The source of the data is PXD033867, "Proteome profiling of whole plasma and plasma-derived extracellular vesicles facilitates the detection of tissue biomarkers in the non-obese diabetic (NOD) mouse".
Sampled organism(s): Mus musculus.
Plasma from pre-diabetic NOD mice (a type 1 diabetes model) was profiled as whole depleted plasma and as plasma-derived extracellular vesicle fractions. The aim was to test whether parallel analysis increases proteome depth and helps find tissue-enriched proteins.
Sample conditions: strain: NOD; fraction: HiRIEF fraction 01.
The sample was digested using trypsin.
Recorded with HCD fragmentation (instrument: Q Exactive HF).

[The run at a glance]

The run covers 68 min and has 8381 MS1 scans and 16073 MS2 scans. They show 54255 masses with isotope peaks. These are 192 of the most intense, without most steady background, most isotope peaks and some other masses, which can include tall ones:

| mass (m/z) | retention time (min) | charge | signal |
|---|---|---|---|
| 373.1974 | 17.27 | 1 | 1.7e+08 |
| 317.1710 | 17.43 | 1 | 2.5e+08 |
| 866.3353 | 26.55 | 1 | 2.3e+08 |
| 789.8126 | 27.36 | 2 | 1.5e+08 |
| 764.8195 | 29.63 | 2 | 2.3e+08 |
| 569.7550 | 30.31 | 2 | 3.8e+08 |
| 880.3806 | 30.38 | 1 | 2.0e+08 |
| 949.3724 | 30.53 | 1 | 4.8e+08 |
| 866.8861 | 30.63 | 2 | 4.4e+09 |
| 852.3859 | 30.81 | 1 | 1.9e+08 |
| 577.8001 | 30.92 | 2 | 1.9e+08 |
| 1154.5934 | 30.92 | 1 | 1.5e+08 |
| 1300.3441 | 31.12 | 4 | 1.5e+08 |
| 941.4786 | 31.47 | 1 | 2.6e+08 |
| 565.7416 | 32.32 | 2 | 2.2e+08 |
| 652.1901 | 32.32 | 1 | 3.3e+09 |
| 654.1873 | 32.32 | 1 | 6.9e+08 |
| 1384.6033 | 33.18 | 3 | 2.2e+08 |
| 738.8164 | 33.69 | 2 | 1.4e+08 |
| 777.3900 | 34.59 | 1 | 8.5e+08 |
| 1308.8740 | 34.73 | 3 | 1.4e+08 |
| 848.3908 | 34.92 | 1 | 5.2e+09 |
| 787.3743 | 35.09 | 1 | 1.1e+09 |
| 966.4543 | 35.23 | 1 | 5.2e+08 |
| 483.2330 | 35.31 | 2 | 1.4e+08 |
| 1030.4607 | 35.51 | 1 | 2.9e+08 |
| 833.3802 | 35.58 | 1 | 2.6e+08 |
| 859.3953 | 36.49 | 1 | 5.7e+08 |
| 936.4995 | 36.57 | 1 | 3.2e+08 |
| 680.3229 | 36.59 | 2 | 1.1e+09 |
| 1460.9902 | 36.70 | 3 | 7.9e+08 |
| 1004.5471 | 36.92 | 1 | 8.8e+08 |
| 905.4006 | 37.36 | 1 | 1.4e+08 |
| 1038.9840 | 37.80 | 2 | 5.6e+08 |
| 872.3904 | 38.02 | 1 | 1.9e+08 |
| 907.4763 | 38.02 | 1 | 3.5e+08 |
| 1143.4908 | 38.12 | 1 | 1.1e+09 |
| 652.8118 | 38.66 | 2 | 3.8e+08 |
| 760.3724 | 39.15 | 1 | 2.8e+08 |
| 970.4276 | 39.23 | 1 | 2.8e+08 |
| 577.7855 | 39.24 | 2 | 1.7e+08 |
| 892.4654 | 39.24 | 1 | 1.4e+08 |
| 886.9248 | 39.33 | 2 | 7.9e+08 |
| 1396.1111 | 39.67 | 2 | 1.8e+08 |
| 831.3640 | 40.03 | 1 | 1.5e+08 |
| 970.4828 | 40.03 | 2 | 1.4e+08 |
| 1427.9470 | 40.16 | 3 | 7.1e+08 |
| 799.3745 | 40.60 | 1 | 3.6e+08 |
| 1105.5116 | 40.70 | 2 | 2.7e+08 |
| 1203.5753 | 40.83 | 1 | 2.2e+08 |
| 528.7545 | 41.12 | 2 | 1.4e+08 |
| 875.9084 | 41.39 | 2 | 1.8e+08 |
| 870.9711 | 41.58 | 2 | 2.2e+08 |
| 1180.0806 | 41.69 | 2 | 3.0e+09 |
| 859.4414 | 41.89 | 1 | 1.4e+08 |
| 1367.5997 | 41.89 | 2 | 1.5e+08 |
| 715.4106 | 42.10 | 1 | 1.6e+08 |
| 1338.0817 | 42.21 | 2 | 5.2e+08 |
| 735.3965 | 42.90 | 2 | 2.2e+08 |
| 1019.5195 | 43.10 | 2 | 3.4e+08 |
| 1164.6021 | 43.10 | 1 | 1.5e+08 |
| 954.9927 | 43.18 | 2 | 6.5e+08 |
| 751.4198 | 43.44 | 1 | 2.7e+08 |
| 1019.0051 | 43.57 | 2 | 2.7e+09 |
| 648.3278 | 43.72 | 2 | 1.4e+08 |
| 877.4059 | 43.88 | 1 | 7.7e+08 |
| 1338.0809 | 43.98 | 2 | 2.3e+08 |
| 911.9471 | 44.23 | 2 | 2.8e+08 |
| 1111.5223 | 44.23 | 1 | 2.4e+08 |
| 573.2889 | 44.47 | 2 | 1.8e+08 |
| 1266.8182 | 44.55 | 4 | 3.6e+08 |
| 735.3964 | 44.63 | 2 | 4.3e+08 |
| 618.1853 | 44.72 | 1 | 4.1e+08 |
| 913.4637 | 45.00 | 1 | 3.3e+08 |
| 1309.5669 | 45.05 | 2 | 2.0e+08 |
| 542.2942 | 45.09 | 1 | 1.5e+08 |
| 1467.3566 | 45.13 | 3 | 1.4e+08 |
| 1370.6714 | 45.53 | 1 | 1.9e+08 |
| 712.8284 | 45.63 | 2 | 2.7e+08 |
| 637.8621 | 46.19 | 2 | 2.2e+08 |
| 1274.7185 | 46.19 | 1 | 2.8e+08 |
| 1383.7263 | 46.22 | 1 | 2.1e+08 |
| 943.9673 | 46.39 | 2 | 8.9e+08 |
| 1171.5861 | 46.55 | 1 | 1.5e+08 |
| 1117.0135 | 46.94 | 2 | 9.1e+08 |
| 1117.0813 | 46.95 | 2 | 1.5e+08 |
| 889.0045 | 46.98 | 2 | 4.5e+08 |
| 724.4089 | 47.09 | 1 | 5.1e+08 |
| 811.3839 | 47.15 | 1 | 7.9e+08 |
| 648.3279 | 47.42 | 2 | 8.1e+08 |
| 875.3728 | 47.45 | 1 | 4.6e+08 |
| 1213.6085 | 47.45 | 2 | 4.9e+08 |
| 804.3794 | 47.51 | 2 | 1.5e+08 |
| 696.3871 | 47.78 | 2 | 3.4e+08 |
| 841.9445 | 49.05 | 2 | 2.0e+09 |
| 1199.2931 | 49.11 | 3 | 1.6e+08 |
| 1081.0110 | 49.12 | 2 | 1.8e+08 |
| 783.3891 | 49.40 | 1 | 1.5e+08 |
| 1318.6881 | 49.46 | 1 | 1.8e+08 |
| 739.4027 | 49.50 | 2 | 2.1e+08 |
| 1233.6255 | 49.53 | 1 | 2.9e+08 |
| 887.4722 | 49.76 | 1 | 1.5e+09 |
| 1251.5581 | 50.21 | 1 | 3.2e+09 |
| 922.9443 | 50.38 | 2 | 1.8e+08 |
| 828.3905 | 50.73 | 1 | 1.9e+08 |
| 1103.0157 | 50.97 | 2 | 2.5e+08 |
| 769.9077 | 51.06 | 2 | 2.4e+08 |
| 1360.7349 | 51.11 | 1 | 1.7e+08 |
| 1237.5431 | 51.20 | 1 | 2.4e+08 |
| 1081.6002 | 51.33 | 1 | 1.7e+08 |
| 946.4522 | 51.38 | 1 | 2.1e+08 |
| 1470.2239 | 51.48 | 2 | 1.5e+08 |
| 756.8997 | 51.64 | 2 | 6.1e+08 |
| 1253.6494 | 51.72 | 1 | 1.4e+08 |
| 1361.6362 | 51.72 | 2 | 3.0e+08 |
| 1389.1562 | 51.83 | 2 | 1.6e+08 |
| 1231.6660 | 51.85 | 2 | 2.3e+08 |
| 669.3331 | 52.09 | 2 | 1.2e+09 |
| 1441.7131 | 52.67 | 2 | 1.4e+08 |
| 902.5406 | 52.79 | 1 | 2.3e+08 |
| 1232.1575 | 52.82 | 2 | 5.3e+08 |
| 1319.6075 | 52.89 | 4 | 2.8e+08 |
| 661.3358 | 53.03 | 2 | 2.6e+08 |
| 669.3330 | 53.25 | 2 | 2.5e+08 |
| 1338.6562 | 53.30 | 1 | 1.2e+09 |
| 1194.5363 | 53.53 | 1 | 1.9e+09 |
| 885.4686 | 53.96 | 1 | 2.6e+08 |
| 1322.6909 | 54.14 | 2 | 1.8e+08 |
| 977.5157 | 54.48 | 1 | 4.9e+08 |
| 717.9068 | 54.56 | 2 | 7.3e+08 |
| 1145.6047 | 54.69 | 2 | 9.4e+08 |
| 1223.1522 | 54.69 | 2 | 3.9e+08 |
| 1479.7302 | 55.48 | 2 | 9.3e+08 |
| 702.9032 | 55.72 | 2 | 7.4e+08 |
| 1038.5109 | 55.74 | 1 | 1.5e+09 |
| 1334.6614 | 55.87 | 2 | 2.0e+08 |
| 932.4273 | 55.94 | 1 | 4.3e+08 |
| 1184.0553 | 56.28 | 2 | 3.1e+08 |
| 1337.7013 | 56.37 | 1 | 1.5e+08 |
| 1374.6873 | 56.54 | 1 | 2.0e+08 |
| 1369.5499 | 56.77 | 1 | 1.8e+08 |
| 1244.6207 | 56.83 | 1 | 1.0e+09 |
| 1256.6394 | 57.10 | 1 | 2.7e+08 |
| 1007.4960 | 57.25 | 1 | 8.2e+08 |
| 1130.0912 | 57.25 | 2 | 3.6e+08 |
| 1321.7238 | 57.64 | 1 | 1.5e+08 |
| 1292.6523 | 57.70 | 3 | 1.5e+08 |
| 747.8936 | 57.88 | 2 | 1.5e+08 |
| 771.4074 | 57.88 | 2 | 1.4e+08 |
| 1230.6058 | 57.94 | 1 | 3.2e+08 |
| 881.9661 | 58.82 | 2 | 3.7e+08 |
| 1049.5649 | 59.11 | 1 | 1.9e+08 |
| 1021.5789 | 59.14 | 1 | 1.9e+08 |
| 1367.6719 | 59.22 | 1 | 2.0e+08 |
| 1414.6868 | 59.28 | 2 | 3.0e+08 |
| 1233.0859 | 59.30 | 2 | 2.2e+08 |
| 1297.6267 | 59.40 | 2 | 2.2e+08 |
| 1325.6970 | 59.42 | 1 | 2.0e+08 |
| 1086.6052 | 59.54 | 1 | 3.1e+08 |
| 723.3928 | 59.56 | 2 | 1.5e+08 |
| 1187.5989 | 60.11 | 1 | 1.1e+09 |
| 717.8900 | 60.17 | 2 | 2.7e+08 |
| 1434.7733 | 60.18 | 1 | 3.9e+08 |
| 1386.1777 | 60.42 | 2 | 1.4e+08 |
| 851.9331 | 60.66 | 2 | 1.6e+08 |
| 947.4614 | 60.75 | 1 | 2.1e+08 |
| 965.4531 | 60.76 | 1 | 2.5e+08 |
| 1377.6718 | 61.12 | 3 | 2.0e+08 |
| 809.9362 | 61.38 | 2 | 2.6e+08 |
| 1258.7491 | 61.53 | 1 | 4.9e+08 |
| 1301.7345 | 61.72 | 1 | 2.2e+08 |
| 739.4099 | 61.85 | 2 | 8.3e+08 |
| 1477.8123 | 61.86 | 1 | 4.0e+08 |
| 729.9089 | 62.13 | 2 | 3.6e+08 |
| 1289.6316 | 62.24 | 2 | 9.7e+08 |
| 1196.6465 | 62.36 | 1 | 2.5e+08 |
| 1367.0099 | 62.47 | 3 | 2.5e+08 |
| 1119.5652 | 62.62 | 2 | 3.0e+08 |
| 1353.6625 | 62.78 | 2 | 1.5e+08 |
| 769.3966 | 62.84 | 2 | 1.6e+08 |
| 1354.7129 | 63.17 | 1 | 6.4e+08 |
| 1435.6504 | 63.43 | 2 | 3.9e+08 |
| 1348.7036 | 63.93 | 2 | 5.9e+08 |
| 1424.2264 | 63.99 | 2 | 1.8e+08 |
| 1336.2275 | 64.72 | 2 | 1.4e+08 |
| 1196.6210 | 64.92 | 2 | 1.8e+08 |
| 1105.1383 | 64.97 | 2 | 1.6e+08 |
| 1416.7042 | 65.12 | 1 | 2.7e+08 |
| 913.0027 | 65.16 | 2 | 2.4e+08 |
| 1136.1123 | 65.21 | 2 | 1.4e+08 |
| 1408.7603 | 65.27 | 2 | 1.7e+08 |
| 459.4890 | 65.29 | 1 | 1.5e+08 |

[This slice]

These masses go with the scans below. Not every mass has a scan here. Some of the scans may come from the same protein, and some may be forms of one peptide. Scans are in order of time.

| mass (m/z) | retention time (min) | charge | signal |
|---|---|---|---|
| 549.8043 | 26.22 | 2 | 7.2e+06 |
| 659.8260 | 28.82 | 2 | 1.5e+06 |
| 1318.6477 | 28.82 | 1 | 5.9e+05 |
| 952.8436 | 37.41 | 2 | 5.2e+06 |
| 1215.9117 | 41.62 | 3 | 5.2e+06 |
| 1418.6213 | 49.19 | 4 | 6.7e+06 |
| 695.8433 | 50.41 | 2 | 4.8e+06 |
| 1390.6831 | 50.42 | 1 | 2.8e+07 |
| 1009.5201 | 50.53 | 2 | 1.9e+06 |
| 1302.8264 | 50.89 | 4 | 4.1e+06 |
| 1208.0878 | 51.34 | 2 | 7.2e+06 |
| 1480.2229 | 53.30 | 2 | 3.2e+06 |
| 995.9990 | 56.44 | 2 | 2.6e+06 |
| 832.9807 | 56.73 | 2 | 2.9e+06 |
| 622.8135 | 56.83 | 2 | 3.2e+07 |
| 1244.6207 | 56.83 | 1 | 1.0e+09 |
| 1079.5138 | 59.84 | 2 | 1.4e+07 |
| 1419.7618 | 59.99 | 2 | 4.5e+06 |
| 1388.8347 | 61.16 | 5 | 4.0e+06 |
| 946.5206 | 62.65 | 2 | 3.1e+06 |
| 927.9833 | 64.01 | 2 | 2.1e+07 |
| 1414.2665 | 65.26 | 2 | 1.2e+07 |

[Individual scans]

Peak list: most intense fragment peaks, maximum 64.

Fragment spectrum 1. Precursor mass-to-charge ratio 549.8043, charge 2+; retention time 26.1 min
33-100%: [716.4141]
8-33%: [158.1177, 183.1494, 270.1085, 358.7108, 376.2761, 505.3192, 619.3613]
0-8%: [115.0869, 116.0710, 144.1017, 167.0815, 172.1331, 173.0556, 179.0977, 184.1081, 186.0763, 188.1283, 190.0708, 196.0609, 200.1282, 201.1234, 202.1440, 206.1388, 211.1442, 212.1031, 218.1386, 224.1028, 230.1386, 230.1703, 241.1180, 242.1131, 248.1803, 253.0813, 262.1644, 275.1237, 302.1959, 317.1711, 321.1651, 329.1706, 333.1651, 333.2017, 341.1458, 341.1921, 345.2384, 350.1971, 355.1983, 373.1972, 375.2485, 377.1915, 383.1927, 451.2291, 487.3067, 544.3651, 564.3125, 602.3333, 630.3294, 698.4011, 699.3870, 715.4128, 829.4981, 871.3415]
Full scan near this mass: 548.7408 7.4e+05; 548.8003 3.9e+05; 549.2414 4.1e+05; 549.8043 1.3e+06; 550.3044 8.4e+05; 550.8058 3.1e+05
Assignment: GDPIPNEK(tmt) (confidence 0.99)
Fragment matches: [(173.0556, "b2"), (183.1494, "PI-28 internal"), (184.1081, "PN-28 internal"), (211.1442, "PI internal"), (212.1031, "PN internal"), (230.1703, "whole tag"), (242.1131, "a3"), (270.1085, "b3"), (341.1458, "PNE internal"), (350.1971, "y4-17^2"), (355.1983, "a4"), (358.7108, "y4^2"), (376.2761, "y1"), (383.1927, "b4"), (487.3067, "y2-18"), (505.3192, "y2"), (602.3333, "y3-17"), (619.3613, "y3"), (698.4011, "y4-18"), (699.3870, "y4-17"), (716.4141, "y4"), (829.4981, "y5")]

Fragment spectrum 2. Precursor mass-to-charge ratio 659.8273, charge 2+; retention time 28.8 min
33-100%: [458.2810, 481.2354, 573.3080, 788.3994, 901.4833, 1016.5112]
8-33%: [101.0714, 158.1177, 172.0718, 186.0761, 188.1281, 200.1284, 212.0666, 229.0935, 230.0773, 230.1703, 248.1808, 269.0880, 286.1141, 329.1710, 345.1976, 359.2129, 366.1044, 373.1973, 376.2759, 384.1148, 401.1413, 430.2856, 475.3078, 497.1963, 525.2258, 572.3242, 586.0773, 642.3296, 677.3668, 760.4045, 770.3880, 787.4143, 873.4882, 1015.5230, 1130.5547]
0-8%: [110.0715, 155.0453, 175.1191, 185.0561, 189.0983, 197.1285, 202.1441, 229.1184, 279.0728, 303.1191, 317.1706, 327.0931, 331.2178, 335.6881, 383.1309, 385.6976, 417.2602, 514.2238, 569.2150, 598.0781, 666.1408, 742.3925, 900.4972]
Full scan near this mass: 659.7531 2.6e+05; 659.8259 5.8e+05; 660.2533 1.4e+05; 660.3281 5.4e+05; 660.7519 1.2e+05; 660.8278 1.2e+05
Assignment: (tmt)-EVNSQLDNNG (confidence 0.99)
Fragment matches: [(101.0714, "imm Q"), (172.0718, "y2-18"), (230.1703, "whole tag"), (286.1141, "y3-18"), (331.2178, "a1"), (359.2129, "b1"), (401.1413, "y4-18"), (430.2856, "a2"), (458.2810, "b2"), (514.2238, "y5-18"), (572.3242, "b3"), (642.3296, "b4-17"), (770.3880, "b5-17"), (787.4143, "b5"), (900.4972, "b6"), (1015.5230, "b7")]

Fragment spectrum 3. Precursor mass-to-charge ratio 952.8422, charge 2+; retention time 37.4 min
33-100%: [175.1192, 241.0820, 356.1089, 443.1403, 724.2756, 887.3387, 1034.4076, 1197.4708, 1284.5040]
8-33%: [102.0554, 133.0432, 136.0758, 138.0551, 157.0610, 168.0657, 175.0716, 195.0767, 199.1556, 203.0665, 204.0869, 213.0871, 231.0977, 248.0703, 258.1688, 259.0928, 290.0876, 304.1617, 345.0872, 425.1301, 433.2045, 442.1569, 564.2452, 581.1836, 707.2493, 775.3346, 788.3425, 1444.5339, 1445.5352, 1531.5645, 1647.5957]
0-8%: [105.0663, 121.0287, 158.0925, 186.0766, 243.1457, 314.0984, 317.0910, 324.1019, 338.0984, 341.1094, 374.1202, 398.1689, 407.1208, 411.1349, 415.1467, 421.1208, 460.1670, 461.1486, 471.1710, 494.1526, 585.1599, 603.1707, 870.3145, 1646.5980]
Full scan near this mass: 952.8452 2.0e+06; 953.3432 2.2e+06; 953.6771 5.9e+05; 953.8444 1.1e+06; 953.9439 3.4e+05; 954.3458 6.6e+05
Assignment: EEDSC(cam)SYFYC(cam)MEER (confidence 0.99)
Fragment matches: [(102.0554, "a1"), (133.0432, "imm C(cam)"), (136.0758, "imm Y"), (158.0925, "y1-17"), (175.0716, "DS-28 internal"), (175.1192, "y1"), (203.0665, "DS internal"), (231.0977, "a2"), (241.0820, "b2-18"), (248.0703, "SC(cam) internal"), (259.0928, "b2"), (304.1617, "y2"), (324.1019, "YC(cam) internal"), (356.1089, "b3-18"), (374.1202, "b3"), (398.1689, "SYF internal"), (411.1349, "C(cam)SY internal"), (421.1208, "C(cam)ME internal"), (433.2045, "y3"), (443.1403, "b4-18"), (461.1486, "b4"), (471.1710, "FYC(cam) internal"), (564.2452, "y4"), (603.1707, "b5-18"), (707.2493, "y5-17"), (724.2756, "y5"), (870.3145, "y6-17"), (887.3387, "y6"), (1034.4076, "y7"), (1197.4708, "y8"), (1284.5040, "y9"), (1444.5339, "y10"), (1445.5352, "y10 isotope"), (1531.5645, "y11"), (1646.5980, "y12"), (1647.5957, "y12 isotope")]

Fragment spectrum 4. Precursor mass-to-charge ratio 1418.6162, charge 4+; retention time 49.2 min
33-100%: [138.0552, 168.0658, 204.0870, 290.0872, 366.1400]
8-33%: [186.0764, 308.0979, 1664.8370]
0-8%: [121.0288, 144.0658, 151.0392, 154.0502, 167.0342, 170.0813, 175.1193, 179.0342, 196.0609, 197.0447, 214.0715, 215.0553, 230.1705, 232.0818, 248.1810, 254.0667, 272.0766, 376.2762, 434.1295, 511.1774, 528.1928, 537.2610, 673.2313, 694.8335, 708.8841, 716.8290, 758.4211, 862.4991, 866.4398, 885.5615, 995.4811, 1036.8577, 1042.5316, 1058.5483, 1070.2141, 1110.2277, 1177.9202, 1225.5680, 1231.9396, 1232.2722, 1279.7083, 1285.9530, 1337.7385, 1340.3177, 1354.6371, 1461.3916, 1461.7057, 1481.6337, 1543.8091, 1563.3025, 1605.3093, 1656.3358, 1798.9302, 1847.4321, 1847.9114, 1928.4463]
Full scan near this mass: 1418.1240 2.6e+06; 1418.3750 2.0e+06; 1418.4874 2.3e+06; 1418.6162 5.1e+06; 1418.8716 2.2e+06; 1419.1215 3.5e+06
Assignment: (tmt)-RNYEVQLFHVN(HexNAc4Hex5NeuGc3)ATVTEEGTGLEFSR as its M+2 isotope (confidence 0.90)
Fragment matches: [(138.0552, "HexNAc fragment oxonium"), (144.0658, "HexNAc fragment oxonium"), (168.0658, "HexNAc-2H2O oxonium"), (175.1193, "y1"), (186.0764, "HexNAc-H2O oxonium"), (204.0870, "HexNAc oxonium"), (230.1705, "whole tag"), (290.0872, "NeuGc-H2O oxonium"), (308.0979, "NeuGc oxonium"), (366.1400, "HexHexNAc oxonium"), (528.1928, "Hex2HexNAc oxonium"), (708.8841, "b9^2"), (758.4211, "b10^2"), (866.4398, "y8"), (995.4811, "y9"), (1042.5316, "Y0^3"), (1110.2277, "Y1^3"), (1177.9202, "Y2^3"), (1225.5680, "y11"), (1231.9396, "Y3^3"), (1232.2722, "Y3^3 isotope"), (1279.7083, "b8"), (1285.9530, "Y4^3"), (1563.3025, "Y0^2"), (1664.8370, "Y1^2"), (1928.4463, "Y4^2")]

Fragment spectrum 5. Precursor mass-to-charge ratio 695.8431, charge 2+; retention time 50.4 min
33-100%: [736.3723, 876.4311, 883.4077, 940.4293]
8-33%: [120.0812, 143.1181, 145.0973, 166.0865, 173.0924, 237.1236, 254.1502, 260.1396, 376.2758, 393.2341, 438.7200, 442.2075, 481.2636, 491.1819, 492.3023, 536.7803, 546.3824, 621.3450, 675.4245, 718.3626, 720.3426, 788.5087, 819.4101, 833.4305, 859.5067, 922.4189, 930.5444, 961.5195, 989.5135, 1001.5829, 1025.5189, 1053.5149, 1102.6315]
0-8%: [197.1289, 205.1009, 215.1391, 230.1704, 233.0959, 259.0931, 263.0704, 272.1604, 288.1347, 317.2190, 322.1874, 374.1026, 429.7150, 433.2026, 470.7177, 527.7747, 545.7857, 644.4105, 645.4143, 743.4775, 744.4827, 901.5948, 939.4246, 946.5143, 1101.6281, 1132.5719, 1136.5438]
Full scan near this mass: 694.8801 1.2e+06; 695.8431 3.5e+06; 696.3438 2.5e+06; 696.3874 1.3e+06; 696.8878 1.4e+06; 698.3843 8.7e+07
Assignment: (tmt)-YVEDM(ox)GLTAF (confidence 0.99)
Fragment matches: [(120.0812, "imm F"), (145.0973, "TA-28 internal"), (166.0865, "y1"), (173.0924, "TA internal"), (197.1289, "LT-18 internal"), (215.1391, "LT internal"), (230.1704, "whole tag"), (237.1236, "y2"), (254.1502, "GLT-18 internal"), (263.0704, "DM(ox) internal"), (272.1604, "GLT internal"), (393.2341, "b1"), (491.1819, "VEDM(ox) internal"), (492.3023, "b2"), (621.3450, "b3"), (718.3626, "b4-18"), (736.3723, "b4"), (819.4101, "b5-64"), (876.4311, "b6-64"), (883.4077, "b5"), (922.4189, "b6-18"), (940.4293, "b6"), (989.5135, "b7-64"), (1025.5189, "a7"), (1053.5149, "b7"), (1136.5438, "b8-18")]

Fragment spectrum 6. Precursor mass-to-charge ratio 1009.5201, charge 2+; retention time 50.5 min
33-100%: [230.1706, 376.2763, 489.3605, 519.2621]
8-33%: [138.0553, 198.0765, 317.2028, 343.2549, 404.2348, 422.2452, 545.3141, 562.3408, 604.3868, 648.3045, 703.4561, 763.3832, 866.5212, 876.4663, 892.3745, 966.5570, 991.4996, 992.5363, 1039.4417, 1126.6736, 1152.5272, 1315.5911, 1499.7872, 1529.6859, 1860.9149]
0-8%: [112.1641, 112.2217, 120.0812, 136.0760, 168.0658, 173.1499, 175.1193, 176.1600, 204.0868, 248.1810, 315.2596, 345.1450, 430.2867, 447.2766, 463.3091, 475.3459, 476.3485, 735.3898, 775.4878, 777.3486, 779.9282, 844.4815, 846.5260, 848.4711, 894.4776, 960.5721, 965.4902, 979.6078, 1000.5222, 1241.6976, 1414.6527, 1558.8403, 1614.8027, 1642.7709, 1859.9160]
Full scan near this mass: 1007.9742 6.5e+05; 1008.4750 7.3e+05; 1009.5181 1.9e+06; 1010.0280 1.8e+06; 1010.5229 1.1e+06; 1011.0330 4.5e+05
Assignment: (tmt)-SSDEEDFLYVDIK(tmt) (confidence 0.99)
Fragment matches: [(120.0812, "imm F"), (136.0760, "imm Y"), (230.1706, "whole tag"), (317.2028, "b1"), (376.2763, "y1"), (404.2348, "b2"), (489.3605, "y2"), (519.2621, "b3"), (604.3868, "y3"), (648.3045, "b4"), (703.4561, "y4"), (777.3486, "b5"), (866.5212, "y5"), (892.3745, "b6"), (979.6078, "y6"), (1000.5222, "prec-18^2"), (1039.4417, "b7"), (1126.6736, "y7"), (1152.5272, "b8"), (1241.6976, "y8"), (1315.5911, "b9"), (1414.6527, "b10"), (1499.7872, "y10"), (1529.6859, "b11"), (1614.8027, "y11"), (1642.7709, "b12")]

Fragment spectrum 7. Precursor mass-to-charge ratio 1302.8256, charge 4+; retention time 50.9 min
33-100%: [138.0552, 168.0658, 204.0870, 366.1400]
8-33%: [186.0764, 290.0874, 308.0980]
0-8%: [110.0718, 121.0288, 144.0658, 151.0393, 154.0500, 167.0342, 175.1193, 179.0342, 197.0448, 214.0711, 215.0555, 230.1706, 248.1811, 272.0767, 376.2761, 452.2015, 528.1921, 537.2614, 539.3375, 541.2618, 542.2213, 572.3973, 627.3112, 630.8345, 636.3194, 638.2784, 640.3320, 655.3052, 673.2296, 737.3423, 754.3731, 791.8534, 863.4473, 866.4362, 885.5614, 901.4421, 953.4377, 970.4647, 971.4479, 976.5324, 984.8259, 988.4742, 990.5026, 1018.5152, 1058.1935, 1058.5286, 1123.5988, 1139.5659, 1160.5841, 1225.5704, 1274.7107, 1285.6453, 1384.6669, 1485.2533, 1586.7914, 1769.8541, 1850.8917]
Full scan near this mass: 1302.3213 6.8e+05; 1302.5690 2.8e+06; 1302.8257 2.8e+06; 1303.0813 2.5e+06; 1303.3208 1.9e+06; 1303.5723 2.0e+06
Assignment: (tmt)-NYEVQLFHVN(HexNAc4Hex5NeuGc2)ATVTEEGTGLEFSR as its M+2 isotope (confidence 0.90)
Fragment matches: [(110.0718, "imm H"), (138.0552, "HexNAc fragment oxonium"), (144.0658, "HexNAc fragment oxonium"), (168.0658, "HexNAc-2H2O oxonium"), (175.1193, "y1"), (186.0764, "HexNAc-H2O oxonium"), (204.0870, "HexNAc oxonium"), (230.1706, "whole tag"), (290.0874, "NeuGc-H2O oxonium"), (308.0980, "NeuGc oxonium"), (366.1400, "HexHexNAc oxonium"), (528.1921, "Hex2HexNAc oxonium"), (630.8345, "b8^2"), (636.3194, "b3"), (863.4473, "b5"), (866.4362, "y8"), (976.5324, "b6"), (988.4742, "y18-18^2"), (990.5026, "Y0^3"), (1058.1935, "Y1^3"), (1058.5286, "Y1^3 isotope"), (1123.5988, "b7"), (1225.5704, "y11"), (1485.2533, "Y0^2"), (1586.7914, "Y1^2")]

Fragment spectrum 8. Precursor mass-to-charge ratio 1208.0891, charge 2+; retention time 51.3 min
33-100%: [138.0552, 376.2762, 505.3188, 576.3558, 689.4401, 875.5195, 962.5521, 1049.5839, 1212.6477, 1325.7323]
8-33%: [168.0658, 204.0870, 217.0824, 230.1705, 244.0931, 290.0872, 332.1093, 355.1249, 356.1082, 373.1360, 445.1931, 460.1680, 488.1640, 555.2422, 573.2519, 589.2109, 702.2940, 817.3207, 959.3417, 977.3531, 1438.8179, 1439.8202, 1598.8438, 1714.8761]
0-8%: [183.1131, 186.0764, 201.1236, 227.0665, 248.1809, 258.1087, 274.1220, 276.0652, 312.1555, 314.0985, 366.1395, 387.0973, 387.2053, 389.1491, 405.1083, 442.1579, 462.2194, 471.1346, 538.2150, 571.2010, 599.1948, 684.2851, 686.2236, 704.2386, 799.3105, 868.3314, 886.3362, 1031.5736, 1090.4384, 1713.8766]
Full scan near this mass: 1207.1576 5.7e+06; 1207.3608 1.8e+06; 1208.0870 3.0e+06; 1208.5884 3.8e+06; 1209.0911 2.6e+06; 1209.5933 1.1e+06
Assignment: LSEDQEDC(cam)ILYSSWLAEK(tmt) (confidence 0.99)
Fragment matches: [(183.1131, "b2-18"), (201.1236, "b2"), (217.0824, "SE internal"), (230.1705, "whole tag"), (244.0931, "DQ internal"), (258.1087, "QE internal"), (274.1220, "C(cam)I internal"), (276.0652, "DC(cam) internal"), (312.1555, "b3-18"), (314.0985, "SED-18 internal"), (332.1093, "SED internal"), (355.1249, "EDQ-18 internal"), (373.1360, "EDQ internal"), (376.2762, "y1"), (387.0973, "EDC(cam)-18 internal"), (387.2053, "C(cam)IL internal"), (389.1491, "DC(cam)I internal"), (405.1083, "EDC(cam) internal"), (445.1931, "b4"), (460.1680, "SEDQ internal"), (488.1640, "DQED internal"), (505.3188, "y2"), (555.2422, "b5-18"), (573.2519, "b5"), (576.3558, "y3"), (684.2851, "b6-18"), (689.4401, "y4"), (702.2940, "b6"), (799.3105, "b7-18"), (817.3207, "b7"), (875.5195, "y5"), (959.3417, "b8-18"), (962.5521, "y6"), (977.3531, "b8"), (1031.5736, "y7-18"), (1049.5839, "y7"), (1090.4384, "b9"), (1212.6477, "y8"), (1325.7323, "y9"), (1438.8179, "y10"), (1439.8202, "y10 isotope"), (1598.8438, "y11"), (1713.8766, "y12"), (1714.8761, "y12 isotope")]

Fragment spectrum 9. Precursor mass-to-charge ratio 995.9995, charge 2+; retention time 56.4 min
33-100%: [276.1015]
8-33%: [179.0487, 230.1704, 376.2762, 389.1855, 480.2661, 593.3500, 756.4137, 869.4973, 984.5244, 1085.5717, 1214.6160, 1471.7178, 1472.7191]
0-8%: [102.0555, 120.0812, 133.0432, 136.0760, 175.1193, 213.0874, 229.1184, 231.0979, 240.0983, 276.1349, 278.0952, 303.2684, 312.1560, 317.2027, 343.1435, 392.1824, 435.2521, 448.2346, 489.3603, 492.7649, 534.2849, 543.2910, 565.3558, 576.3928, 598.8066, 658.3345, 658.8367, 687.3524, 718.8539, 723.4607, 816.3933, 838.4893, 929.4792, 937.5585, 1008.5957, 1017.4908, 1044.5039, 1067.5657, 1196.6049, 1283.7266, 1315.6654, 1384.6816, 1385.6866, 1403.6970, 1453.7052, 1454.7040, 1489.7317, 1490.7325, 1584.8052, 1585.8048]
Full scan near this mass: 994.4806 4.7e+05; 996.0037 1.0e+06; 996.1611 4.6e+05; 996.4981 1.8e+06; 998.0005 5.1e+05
Assignment: (tmt)-SYIYLDTETSSILPC(cam) (confidence 0.99)
Fragment matches: [(102.0555, "imm E"), (133.0432, "imm C(cam)"), (136.0760, "imm Y"), (179.0487, "y1"), (213.0874, "TE-18 internal"), (229.1184, "LD internal"), (230.1704, "whole tag"), (231.0979, "TE internal"), (276.1015, "y2"), (317.2027, "b1"), (389.1855, "y3"), (392.1824, "YLD internal"), (480.2661, "b2"), (565.3558, "a3"), (593.3500, "b3"), (756.4137, "b4"), (869.4973, "b5"), (984.5244, "b6"), (1067.5657, "b7-18"), (1085.5717, "b7"), (1196.6049, "b8-18"), (1214.6160, "b8"), (1315.6654, "b9"), (1384.6816, "b10-18"), (1385.6866, "b10-18 isotope"), (1471.7178, "b11-18"), (1472.7191, "b11-18 isotope"), (1489.7317, "b11"), (1490.7325, "b11 isotope"), (1584.8052, "b12-18"), (1585.8048, "b12-18 isotope")]

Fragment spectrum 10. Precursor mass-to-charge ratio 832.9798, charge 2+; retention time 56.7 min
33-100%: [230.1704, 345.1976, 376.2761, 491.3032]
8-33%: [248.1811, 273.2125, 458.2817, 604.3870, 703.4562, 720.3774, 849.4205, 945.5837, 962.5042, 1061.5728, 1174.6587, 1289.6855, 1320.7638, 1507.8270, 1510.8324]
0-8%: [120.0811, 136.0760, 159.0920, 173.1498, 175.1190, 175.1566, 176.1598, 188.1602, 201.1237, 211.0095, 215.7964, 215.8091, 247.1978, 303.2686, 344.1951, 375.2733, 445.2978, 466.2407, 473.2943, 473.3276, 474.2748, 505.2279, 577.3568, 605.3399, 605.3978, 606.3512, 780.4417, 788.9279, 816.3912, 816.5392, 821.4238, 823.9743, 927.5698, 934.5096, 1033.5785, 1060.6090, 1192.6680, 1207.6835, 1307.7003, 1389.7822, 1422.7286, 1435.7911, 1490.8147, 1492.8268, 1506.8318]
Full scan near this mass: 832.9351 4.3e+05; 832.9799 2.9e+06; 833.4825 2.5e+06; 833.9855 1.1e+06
Assignment: (tmt)-N(deam)LFDELVLDK(tmt) (confidence 0.99)
Fragment matches: [(120.0811, "imm F"), (230.1704, "whole tag"), (345.1976, "b1"), (376.2761, "y1"), (458.2817, "b2"), (473.2943, "y6^2"), (474.2748, "y2-17"), (491.3032, "y2"), (505.2279, "LFDE internal"), (577.3568, "a3"), (604.3870, "y3"), (703.4562, "y4"), (720.3774, "b4"), (816.5392, "y5"), (821.4238, "a5"), (823.9743, "prec-18^2"), (849.4205, "b5"), (927.5698, "y6-18"), (934.5096, "a6"), (945.5837, "y6"), (962.5042, "b6"), (1033.5785, "a7"), (1060.6090, "y7"), (1061.5728, "b7"), (1174.6587, "b8"), (1207.6835, "y8"), (1289.6855, "b9"), (1320.7638, "y9")]

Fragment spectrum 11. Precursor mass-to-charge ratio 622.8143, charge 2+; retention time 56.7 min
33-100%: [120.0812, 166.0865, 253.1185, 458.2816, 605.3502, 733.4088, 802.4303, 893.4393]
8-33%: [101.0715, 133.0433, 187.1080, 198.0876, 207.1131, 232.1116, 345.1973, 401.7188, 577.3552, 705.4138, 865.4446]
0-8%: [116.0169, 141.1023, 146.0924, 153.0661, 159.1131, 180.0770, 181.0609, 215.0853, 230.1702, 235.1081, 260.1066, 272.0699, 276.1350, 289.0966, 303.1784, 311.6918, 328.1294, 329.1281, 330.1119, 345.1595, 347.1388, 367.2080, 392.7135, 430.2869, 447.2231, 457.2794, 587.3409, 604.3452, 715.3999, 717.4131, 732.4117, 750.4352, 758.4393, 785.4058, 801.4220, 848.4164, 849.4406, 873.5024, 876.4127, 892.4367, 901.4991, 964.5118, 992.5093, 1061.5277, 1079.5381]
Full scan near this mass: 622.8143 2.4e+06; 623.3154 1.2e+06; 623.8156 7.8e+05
Assignment: (tmt)-DLFQC(cam)VSF (confidence 0.99)
Fragment matches: [(101.0715, "imm Q"), (120.0812, "imm F"), (133.0433, "imm C(cam)"), (159.1131, "VS-28 internal"), (166.0865, "y1"), (187.1080, "VS internal"), (230.1702, "whole tag"), (232.1116, "C(cam)V-28 internal"), (235.1081, "y2-18"), (253.1185, "y2"), (260.1066, "C(cam)V internal"), (276.1350, "FQ internal"), (289.0966, "QC(cam) internal"), (329.1281, "C(cam)VS-18 internal"), (345.1973, "b1"), (347.1388, "C(cam)VS internal"), (430.2869, "a2"), (458.2816, "b2"), (577.3552, "a3"), (587.3409, "b3-18"), (605.3502, "b3"), (705.4138, "a4"), (715.3999, "b4-18"), (733.4088, "b4"), (865.4446, "a5"), (876.4127, "b5-17"), (893.4393, "b5"), (964.5118, "a6"), (992.5093, "b6"), (1061.5277, "b7-18"), (1079.5381, "b7")]

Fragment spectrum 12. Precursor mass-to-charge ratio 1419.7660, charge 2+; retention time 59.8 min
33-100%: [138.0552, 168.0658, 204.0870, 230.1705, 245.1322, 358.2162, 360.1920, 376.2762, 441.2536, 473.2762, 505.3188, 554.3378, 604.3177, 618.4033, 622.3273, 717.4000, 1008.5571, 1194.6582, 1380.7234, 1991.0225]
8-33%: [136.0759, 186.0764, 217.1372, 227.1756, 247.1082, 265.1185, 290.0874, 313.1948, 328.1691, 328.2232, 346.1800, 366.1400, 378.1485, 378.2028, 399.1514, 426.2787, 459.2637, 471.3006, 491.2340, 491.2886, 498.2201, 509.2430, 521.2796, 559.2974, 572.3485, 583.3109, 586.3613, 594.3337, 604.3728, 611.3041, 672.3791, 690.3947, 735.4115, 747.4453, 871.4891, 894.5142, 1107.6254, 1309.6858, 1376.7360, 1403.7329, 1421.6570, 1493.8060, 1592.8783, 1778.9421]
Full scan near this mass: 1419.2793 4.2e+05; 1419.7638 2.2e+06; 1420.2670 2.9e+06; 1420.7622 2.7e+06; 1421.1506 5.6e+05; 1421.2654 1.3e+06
Assignment: MLIYTILPDGEVIADSVNFEIEK(tmt) (confidence 0.90)
Fragment matches: [(136.0759, "imm Y"), (217.1372, "a2"), (227.1756, "LI internal"), (230.1705, "whole tag"), (245.1322, "b2"), (247.1082, "YT-18 internal"), (265.1185, "YT internal"), (328.2232, "TIL internal"), (358.2162, "b3"), (360.1920, "IYT-18 internal"), (376.2762, "y1"), (378.2028, "IYT internal"), (399.1514, "PDGE internal"), (491.2886, "LIYT internal"), (498.2201, "PDGEV internal"), (505.3188, "y2"), (521.2796, "b4"), (594.3337, "a5"), (604.3177, "b5-18"), (611.3041, "PDGEVI internal"), (618.4033, "y3"), (622.3273, "b5"), (717.4000, "b6-18"), (735.4115, "b6"), (747.4453, "y4"), (894.5142, "y5"), (1008.5571, "y6"), (1107.6254, "y7"), (1194.6582, "y8"), (1309.6858, "y9"), (1380.7234, "y10"), (1493.8060, "y11"), (1592.8783, "y12"), (1778.9421, "y14"), (1991.0225, "y16")]

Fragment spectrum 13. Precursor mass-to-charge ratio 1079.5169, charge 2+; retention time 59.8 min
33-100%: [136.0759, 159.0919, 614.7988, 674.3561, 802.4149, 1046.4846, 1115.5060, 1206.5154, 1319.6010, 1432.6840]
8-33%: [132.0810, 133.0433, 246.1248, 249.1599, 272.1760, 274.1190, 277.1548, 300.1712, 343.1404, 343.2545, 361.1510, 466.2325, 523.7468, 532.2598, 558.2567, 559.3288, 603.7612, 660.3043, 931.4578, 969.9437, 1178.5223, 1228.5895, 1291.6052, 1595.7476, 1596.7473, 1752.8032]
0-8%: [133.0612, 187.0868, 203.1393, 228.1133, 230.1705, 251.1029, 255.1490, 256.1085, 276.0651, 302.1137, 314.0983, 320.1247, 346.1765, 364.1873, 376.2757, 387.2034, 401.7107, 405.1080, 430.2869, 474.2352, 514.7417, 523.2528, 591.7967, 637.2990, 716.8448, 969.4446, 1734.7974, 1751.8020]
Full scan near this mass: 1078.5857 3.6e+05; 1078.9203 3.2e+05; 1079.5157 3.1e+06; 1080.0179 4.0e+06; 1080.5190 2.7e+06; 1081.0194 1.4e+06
Assignment: (tmt)-LSEDQEDC(cam)ILYSSWLA (confidence 0.99)
Fragment matches: [(133.0433, "imm C(cam)"), (136.0759, "imm Y"), (159.0919, "imm W"), (203.1393, "y2"), (230.1705, "whole tag"), (246.1248, "SW-28 internal"), (249.1599, "LY-28 internal"), (251.1029, "YS internal"), (256.1085, "SW-18 internal"), (272.1760, "WL-28 internal"), (274.1190, "SW internal"), (276.0651, "DC(cam) internal"), (277.1548, "LY internal"), (300.1712, "WL internal"), (343.1404, "SSW-18 internal"), (343.2545, "b1"), (346.1765, "LYS-18 internal"), (361.1510, "SSW internal"), (364.1873, "LYS internal"), (387.2034, "C(cam)IL internal"), (405.1080, "EDC(cam) internal"), (430.2869, "b2"), (474.2352, "SSWL internal"), (559.3288, "b3"), (674.3561, "b4"), (802.4149, "b5"), (931.4578, "b6"), (1046.4846, "b7"), (1178.5223, "a8"), (1206.5154, "b8"), (1291.6052, "a9"), (1319.6010, "b9"), (1432.6840, "b10"), (1595.7476, "b11"), (1596.7473, "b11 isotope"), (1751.8020, "b13-18"), (1752.8032, "b13-18 isotope")]

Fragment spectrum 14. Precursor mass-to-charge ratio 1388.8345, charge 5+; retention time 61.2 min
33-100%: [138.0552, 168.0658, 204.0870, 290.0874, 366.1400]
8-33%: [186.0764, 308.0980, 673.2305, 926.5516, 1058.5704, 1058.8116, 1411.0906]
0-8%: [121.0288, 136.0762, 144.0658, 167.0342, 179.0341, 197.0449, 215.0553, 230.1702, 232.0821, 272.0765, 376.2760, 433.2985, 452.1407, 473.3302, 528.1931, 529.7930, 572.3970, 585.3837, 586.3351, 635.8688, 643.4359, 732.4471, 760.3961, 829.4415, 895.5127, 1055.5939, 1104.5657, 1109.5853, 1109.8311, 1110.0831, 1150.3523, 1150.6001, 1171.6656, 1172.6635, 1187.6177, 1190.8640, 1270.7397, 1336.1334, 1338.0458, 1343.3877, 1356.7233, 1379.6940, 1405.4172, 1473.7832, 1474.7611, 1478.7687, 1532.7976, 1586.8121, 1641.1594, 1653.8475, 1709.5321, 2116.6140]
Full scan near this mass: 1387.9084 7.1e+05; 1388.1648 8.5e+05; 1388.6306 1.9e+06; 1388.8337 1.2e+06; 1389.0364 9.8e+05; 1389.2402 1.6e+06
Assignment: (tmt)-ELIFYYLVMAQGSIIQTGNHTHQVEPGEAPVK(tmt) with an N-glycan of about 2910 Da, composition not settled, taking the precursor as the M+2 isotope peak (confidence 0.90)
Fragment matches: [(136.0762, "imm Y"), (138.0552, "HexNAc fragment oxonium"), (144.0658, "HexNAc fragment oxonium"), (168.0658, "HexNAc-2H2O oxonium"), (186.0764, "HexNAc-H2O oxonium"), (204.0870, "HexNAc oxonium"), (230.1702, "whole tag"), (290.0874, "NeuGc-H2O oxonium"), (308.0980, "NeuGc oxonium"), (366.1400, "HexHexNAc oxonium"), (376.2760, "y1"), (528.1931, "Hex2HexNAc oxonium"), (572.3970, "y3"), (585.3837, "b3"), (643.4359, "y4"), (732.4471, "b4"), (829.4415, "y13^2"), (895.5127, "b5"), (926.5516, "y7"), (1055.5939, "y8"), (1058.5704, "b6"), (1171.6656, "b7"), (1172.6635, "b7 isotope"), (1270.7397, "b8"), (1343.3877, "Y0^3"), (1379.6940, "y24^2"), (1411.0906, "Y1^3"), (1478.7687, "b24-17^2"), (1532.7976, "Y3^3"), (1586.8121, "Y4^3")]

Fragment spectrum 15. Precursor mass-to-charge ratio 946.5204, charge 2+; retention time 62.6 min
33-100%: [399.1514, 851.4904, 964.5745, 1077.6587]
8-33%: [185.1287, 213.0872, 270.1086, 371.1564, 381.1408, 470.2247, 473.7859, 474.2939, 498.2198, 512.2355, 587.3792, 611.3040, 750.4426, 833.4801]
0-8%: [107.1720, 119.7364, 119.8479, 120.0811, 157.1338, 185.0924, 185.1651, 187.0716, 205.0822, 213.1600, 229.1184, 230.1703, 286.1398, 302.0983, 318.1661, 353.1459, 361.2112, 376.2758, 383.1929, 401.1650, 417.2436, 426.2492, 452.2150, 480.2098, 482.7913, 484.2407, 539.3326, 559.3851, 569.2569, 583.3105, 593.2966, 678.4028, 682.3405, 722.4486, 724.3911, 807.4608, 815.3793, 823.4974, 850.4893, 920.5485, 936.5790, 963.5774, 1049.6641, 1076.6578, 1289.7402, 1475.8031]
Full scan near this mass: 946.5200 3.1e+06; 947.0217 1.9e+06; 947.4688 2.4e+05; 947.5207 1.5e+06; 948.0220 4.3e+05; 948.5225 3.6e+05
Assignment: (tmt)-MLIYTILPDGEVIAD (confidence 0.99)
Fragment matches: [(157.1338, "IA-28 internal"), (185.0924, "PD-28 internal"), (185.1287, "IA internal"), (185.1651, "VI-28 internal"), (187.0716, "y2-18"), (205.0822, "y2"), (213.0872, "PD internal"), (213.1600, "VI internal"), (229.1184, "EV internal"), (230.1703, "whole tag"), (270.1086, "PDG internal"), (286.1398, "GEV internal"), (302.0983, "DGE internal"), (318.1661, "y3"), (361.2112, "b1"), (383.1929, "LPDG internal"), (399.1514, "PDGE internal"), (401.1650, "DGEV internal"), (474.2939, "b2"), (498.2198, "PDGEV internal"), (559.3851, "a3"), (587.3792, "b3"), (611.3040, "PDGEVI internal"), (722.4486, "a4"), (750.4426, "b4"), (815.3793, "y8"), (823.4974, "a5"), (833.4801, "b5-18"), (851.4904, "b5"), (936.5790, "a6"), (964.5745, "b6"), (1049.6641, "a7"), (1077.6587, "b7"), (1289.7402, "b9"), (1475.8031, "b11")]

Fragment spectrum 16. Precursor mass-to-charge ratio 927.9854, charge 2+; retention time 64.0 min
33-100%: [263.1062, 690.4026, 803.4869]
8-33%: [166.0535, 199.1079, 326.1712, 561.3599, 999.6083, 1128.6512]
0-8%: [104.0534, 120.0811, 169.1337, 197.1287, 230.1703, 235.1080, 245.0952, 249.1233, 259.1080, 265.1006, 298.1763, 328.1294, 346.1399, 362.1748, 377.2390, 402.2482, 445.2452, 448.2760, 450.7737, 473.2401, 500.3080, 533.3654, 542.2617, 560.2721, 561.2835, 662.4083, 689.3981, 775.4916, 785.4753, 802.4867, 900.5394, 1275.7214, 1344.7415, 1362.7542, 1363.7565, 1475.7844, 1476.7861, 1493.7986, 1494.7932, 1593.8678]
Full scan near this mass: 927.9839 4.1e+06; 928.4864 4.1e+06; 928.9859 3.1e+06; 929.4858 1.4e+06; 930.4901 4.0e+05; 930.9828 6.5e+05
Assignment: (tmt)-FALEIPVEFSMVPM(ox) (confidence 0.98)
Fragment matches: [(104.0534, "imm M"), (120.0811, "imm F"), (166.0535, "y1"), (169.1337, "PV-28 internal"), (197.1287, "PV internal"), (199.1079, "y2-64"), (230.1703, "whole tag"), (235.1080, "FS internal"), (245.0952, "y2-18"), (263.1062, "y2"), (298.1763, "y3-64"), (326.1712, "PVE internal"), (362.1748, "y3"), (377.2390, "b1"), (448.2760, "b2"), (473.2401, "PVEF internal"), (533.3654, "a3"), (560.2721, "PVEFS internal"), (561.3599, "b3"), (662.4083, "a4"), (690.4026, "b4"), (775.4916, "a5"), (785.4753, "b5-18"), (803.4869, "b5"), (900.5394, "b6"), (999.6083, "b7"), (1128.6512, "b8"), (1275.7214, "b9"), (1344.7415, "b10-18"), (1362.7542, "b10"), (1363.7565, "b10 isotope"), (1475.7844, "b11-18"), (1476.7861, "b11-18 isotope"), (1493.7986, "b11")]

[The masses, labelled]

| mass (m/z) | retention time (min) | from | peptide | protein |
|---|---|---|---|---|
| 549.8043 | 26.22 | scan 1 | GDPIPNEK(tmt) | Mug1 |
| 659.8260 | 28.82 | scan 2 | (tmt)-EVNSQLDNNG | Mug1 |
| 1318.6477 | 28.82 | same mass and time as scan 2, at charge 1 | (tmt)-EVNSQLDNNG | Mug1 |
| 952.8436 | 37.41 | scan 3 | EEDSC(cam)SYFYC(cam)MEER | Mug1 |
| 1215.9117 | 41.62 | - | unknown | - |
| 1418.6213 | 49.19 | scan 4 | (tmt)-RNYEVQLFHVN(HexNAc4Hex5NeuGc3)ATVTEEGTGLEFSR as its M+2 isotope | Mug1 |
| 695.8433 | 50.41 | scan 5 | (tmt)-YVEDM(ox)GLTAF | Mug1 |
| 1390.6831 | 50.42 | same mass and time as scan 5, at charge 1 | (tmt)-YVEDM(ox)GLTAF | Mug1 |
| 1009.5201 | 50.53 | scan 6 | (tmt)-SSDEEDFLYVDIK(tmt) | Mug1 |
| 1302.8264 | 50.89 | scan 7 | (tmt)-NYEVQLFHVN(HexNAc4Hex5NeuGc2)ATVTEEGTGLEFSR as its M+2 isotope | Mug1 |
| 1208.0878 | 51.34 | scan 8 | LSEDQEDC(cam)ILYSSWLAEK(tmt) | Mug1 |
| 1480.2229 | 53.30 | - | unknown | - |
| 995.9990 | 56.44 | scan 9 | (tmt)-SYIYLDTETSSILPC(cam) | Mug1 |
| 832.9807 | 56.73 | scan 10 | (tmt)-N(deam)LFDELVLDK(tmt) | Mug1 |
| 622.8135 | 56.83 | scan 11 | (tmt)-DLFQC(cam)VSF | Mug1 (or a close relative) |
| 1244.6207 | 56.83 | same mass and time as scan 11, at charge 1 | (tmt)-DLFQC(cam)VSF | Mug1 (or a close relative) |
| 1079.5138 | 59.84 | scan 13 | (tmt)-LSEDQEDC(cam)ILYSSWLA | Mug1 |
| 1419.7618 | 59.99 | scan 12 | MLIYTILPDGEVIADSVNFEIEK(tmt) | Mug1 (or a close relative) |
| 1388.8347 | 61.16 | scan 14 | (tmt)-ELIFYYLVMAQGSIIQTGNHTHQVEPGEAPVK(tmt) carrying about 2910 Da of N-glycan of unsettled composition, taking the precursor as the M+2 isotope peak | Mug1 |
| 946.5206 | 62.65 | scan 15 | (tmt)-MLIYTILPDGEVIAD | Mug1 (or a close relative) |
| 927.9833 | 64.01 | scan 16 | (tmt)-FALEIPVEFSMVPM(ox) | Mug1 |
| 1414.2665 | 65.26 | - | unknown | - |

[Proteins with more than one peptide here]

- Scans 1, 2, 3, 4, 5, 6, 7, 8, 9, 10, 11, 12, 13, 14, 15 and 16: 16 peptides of Murinoglobulin-1 (Mug1, P28665). These scans cover residues 72-89, 96-108, 278-287, 303-327, 366-373, 417-430, 447-461, 482-513, 516-529, 532-554, 627-644 and 660-669 of its 1476 residues. 3 of the peptides could also come from a close relative.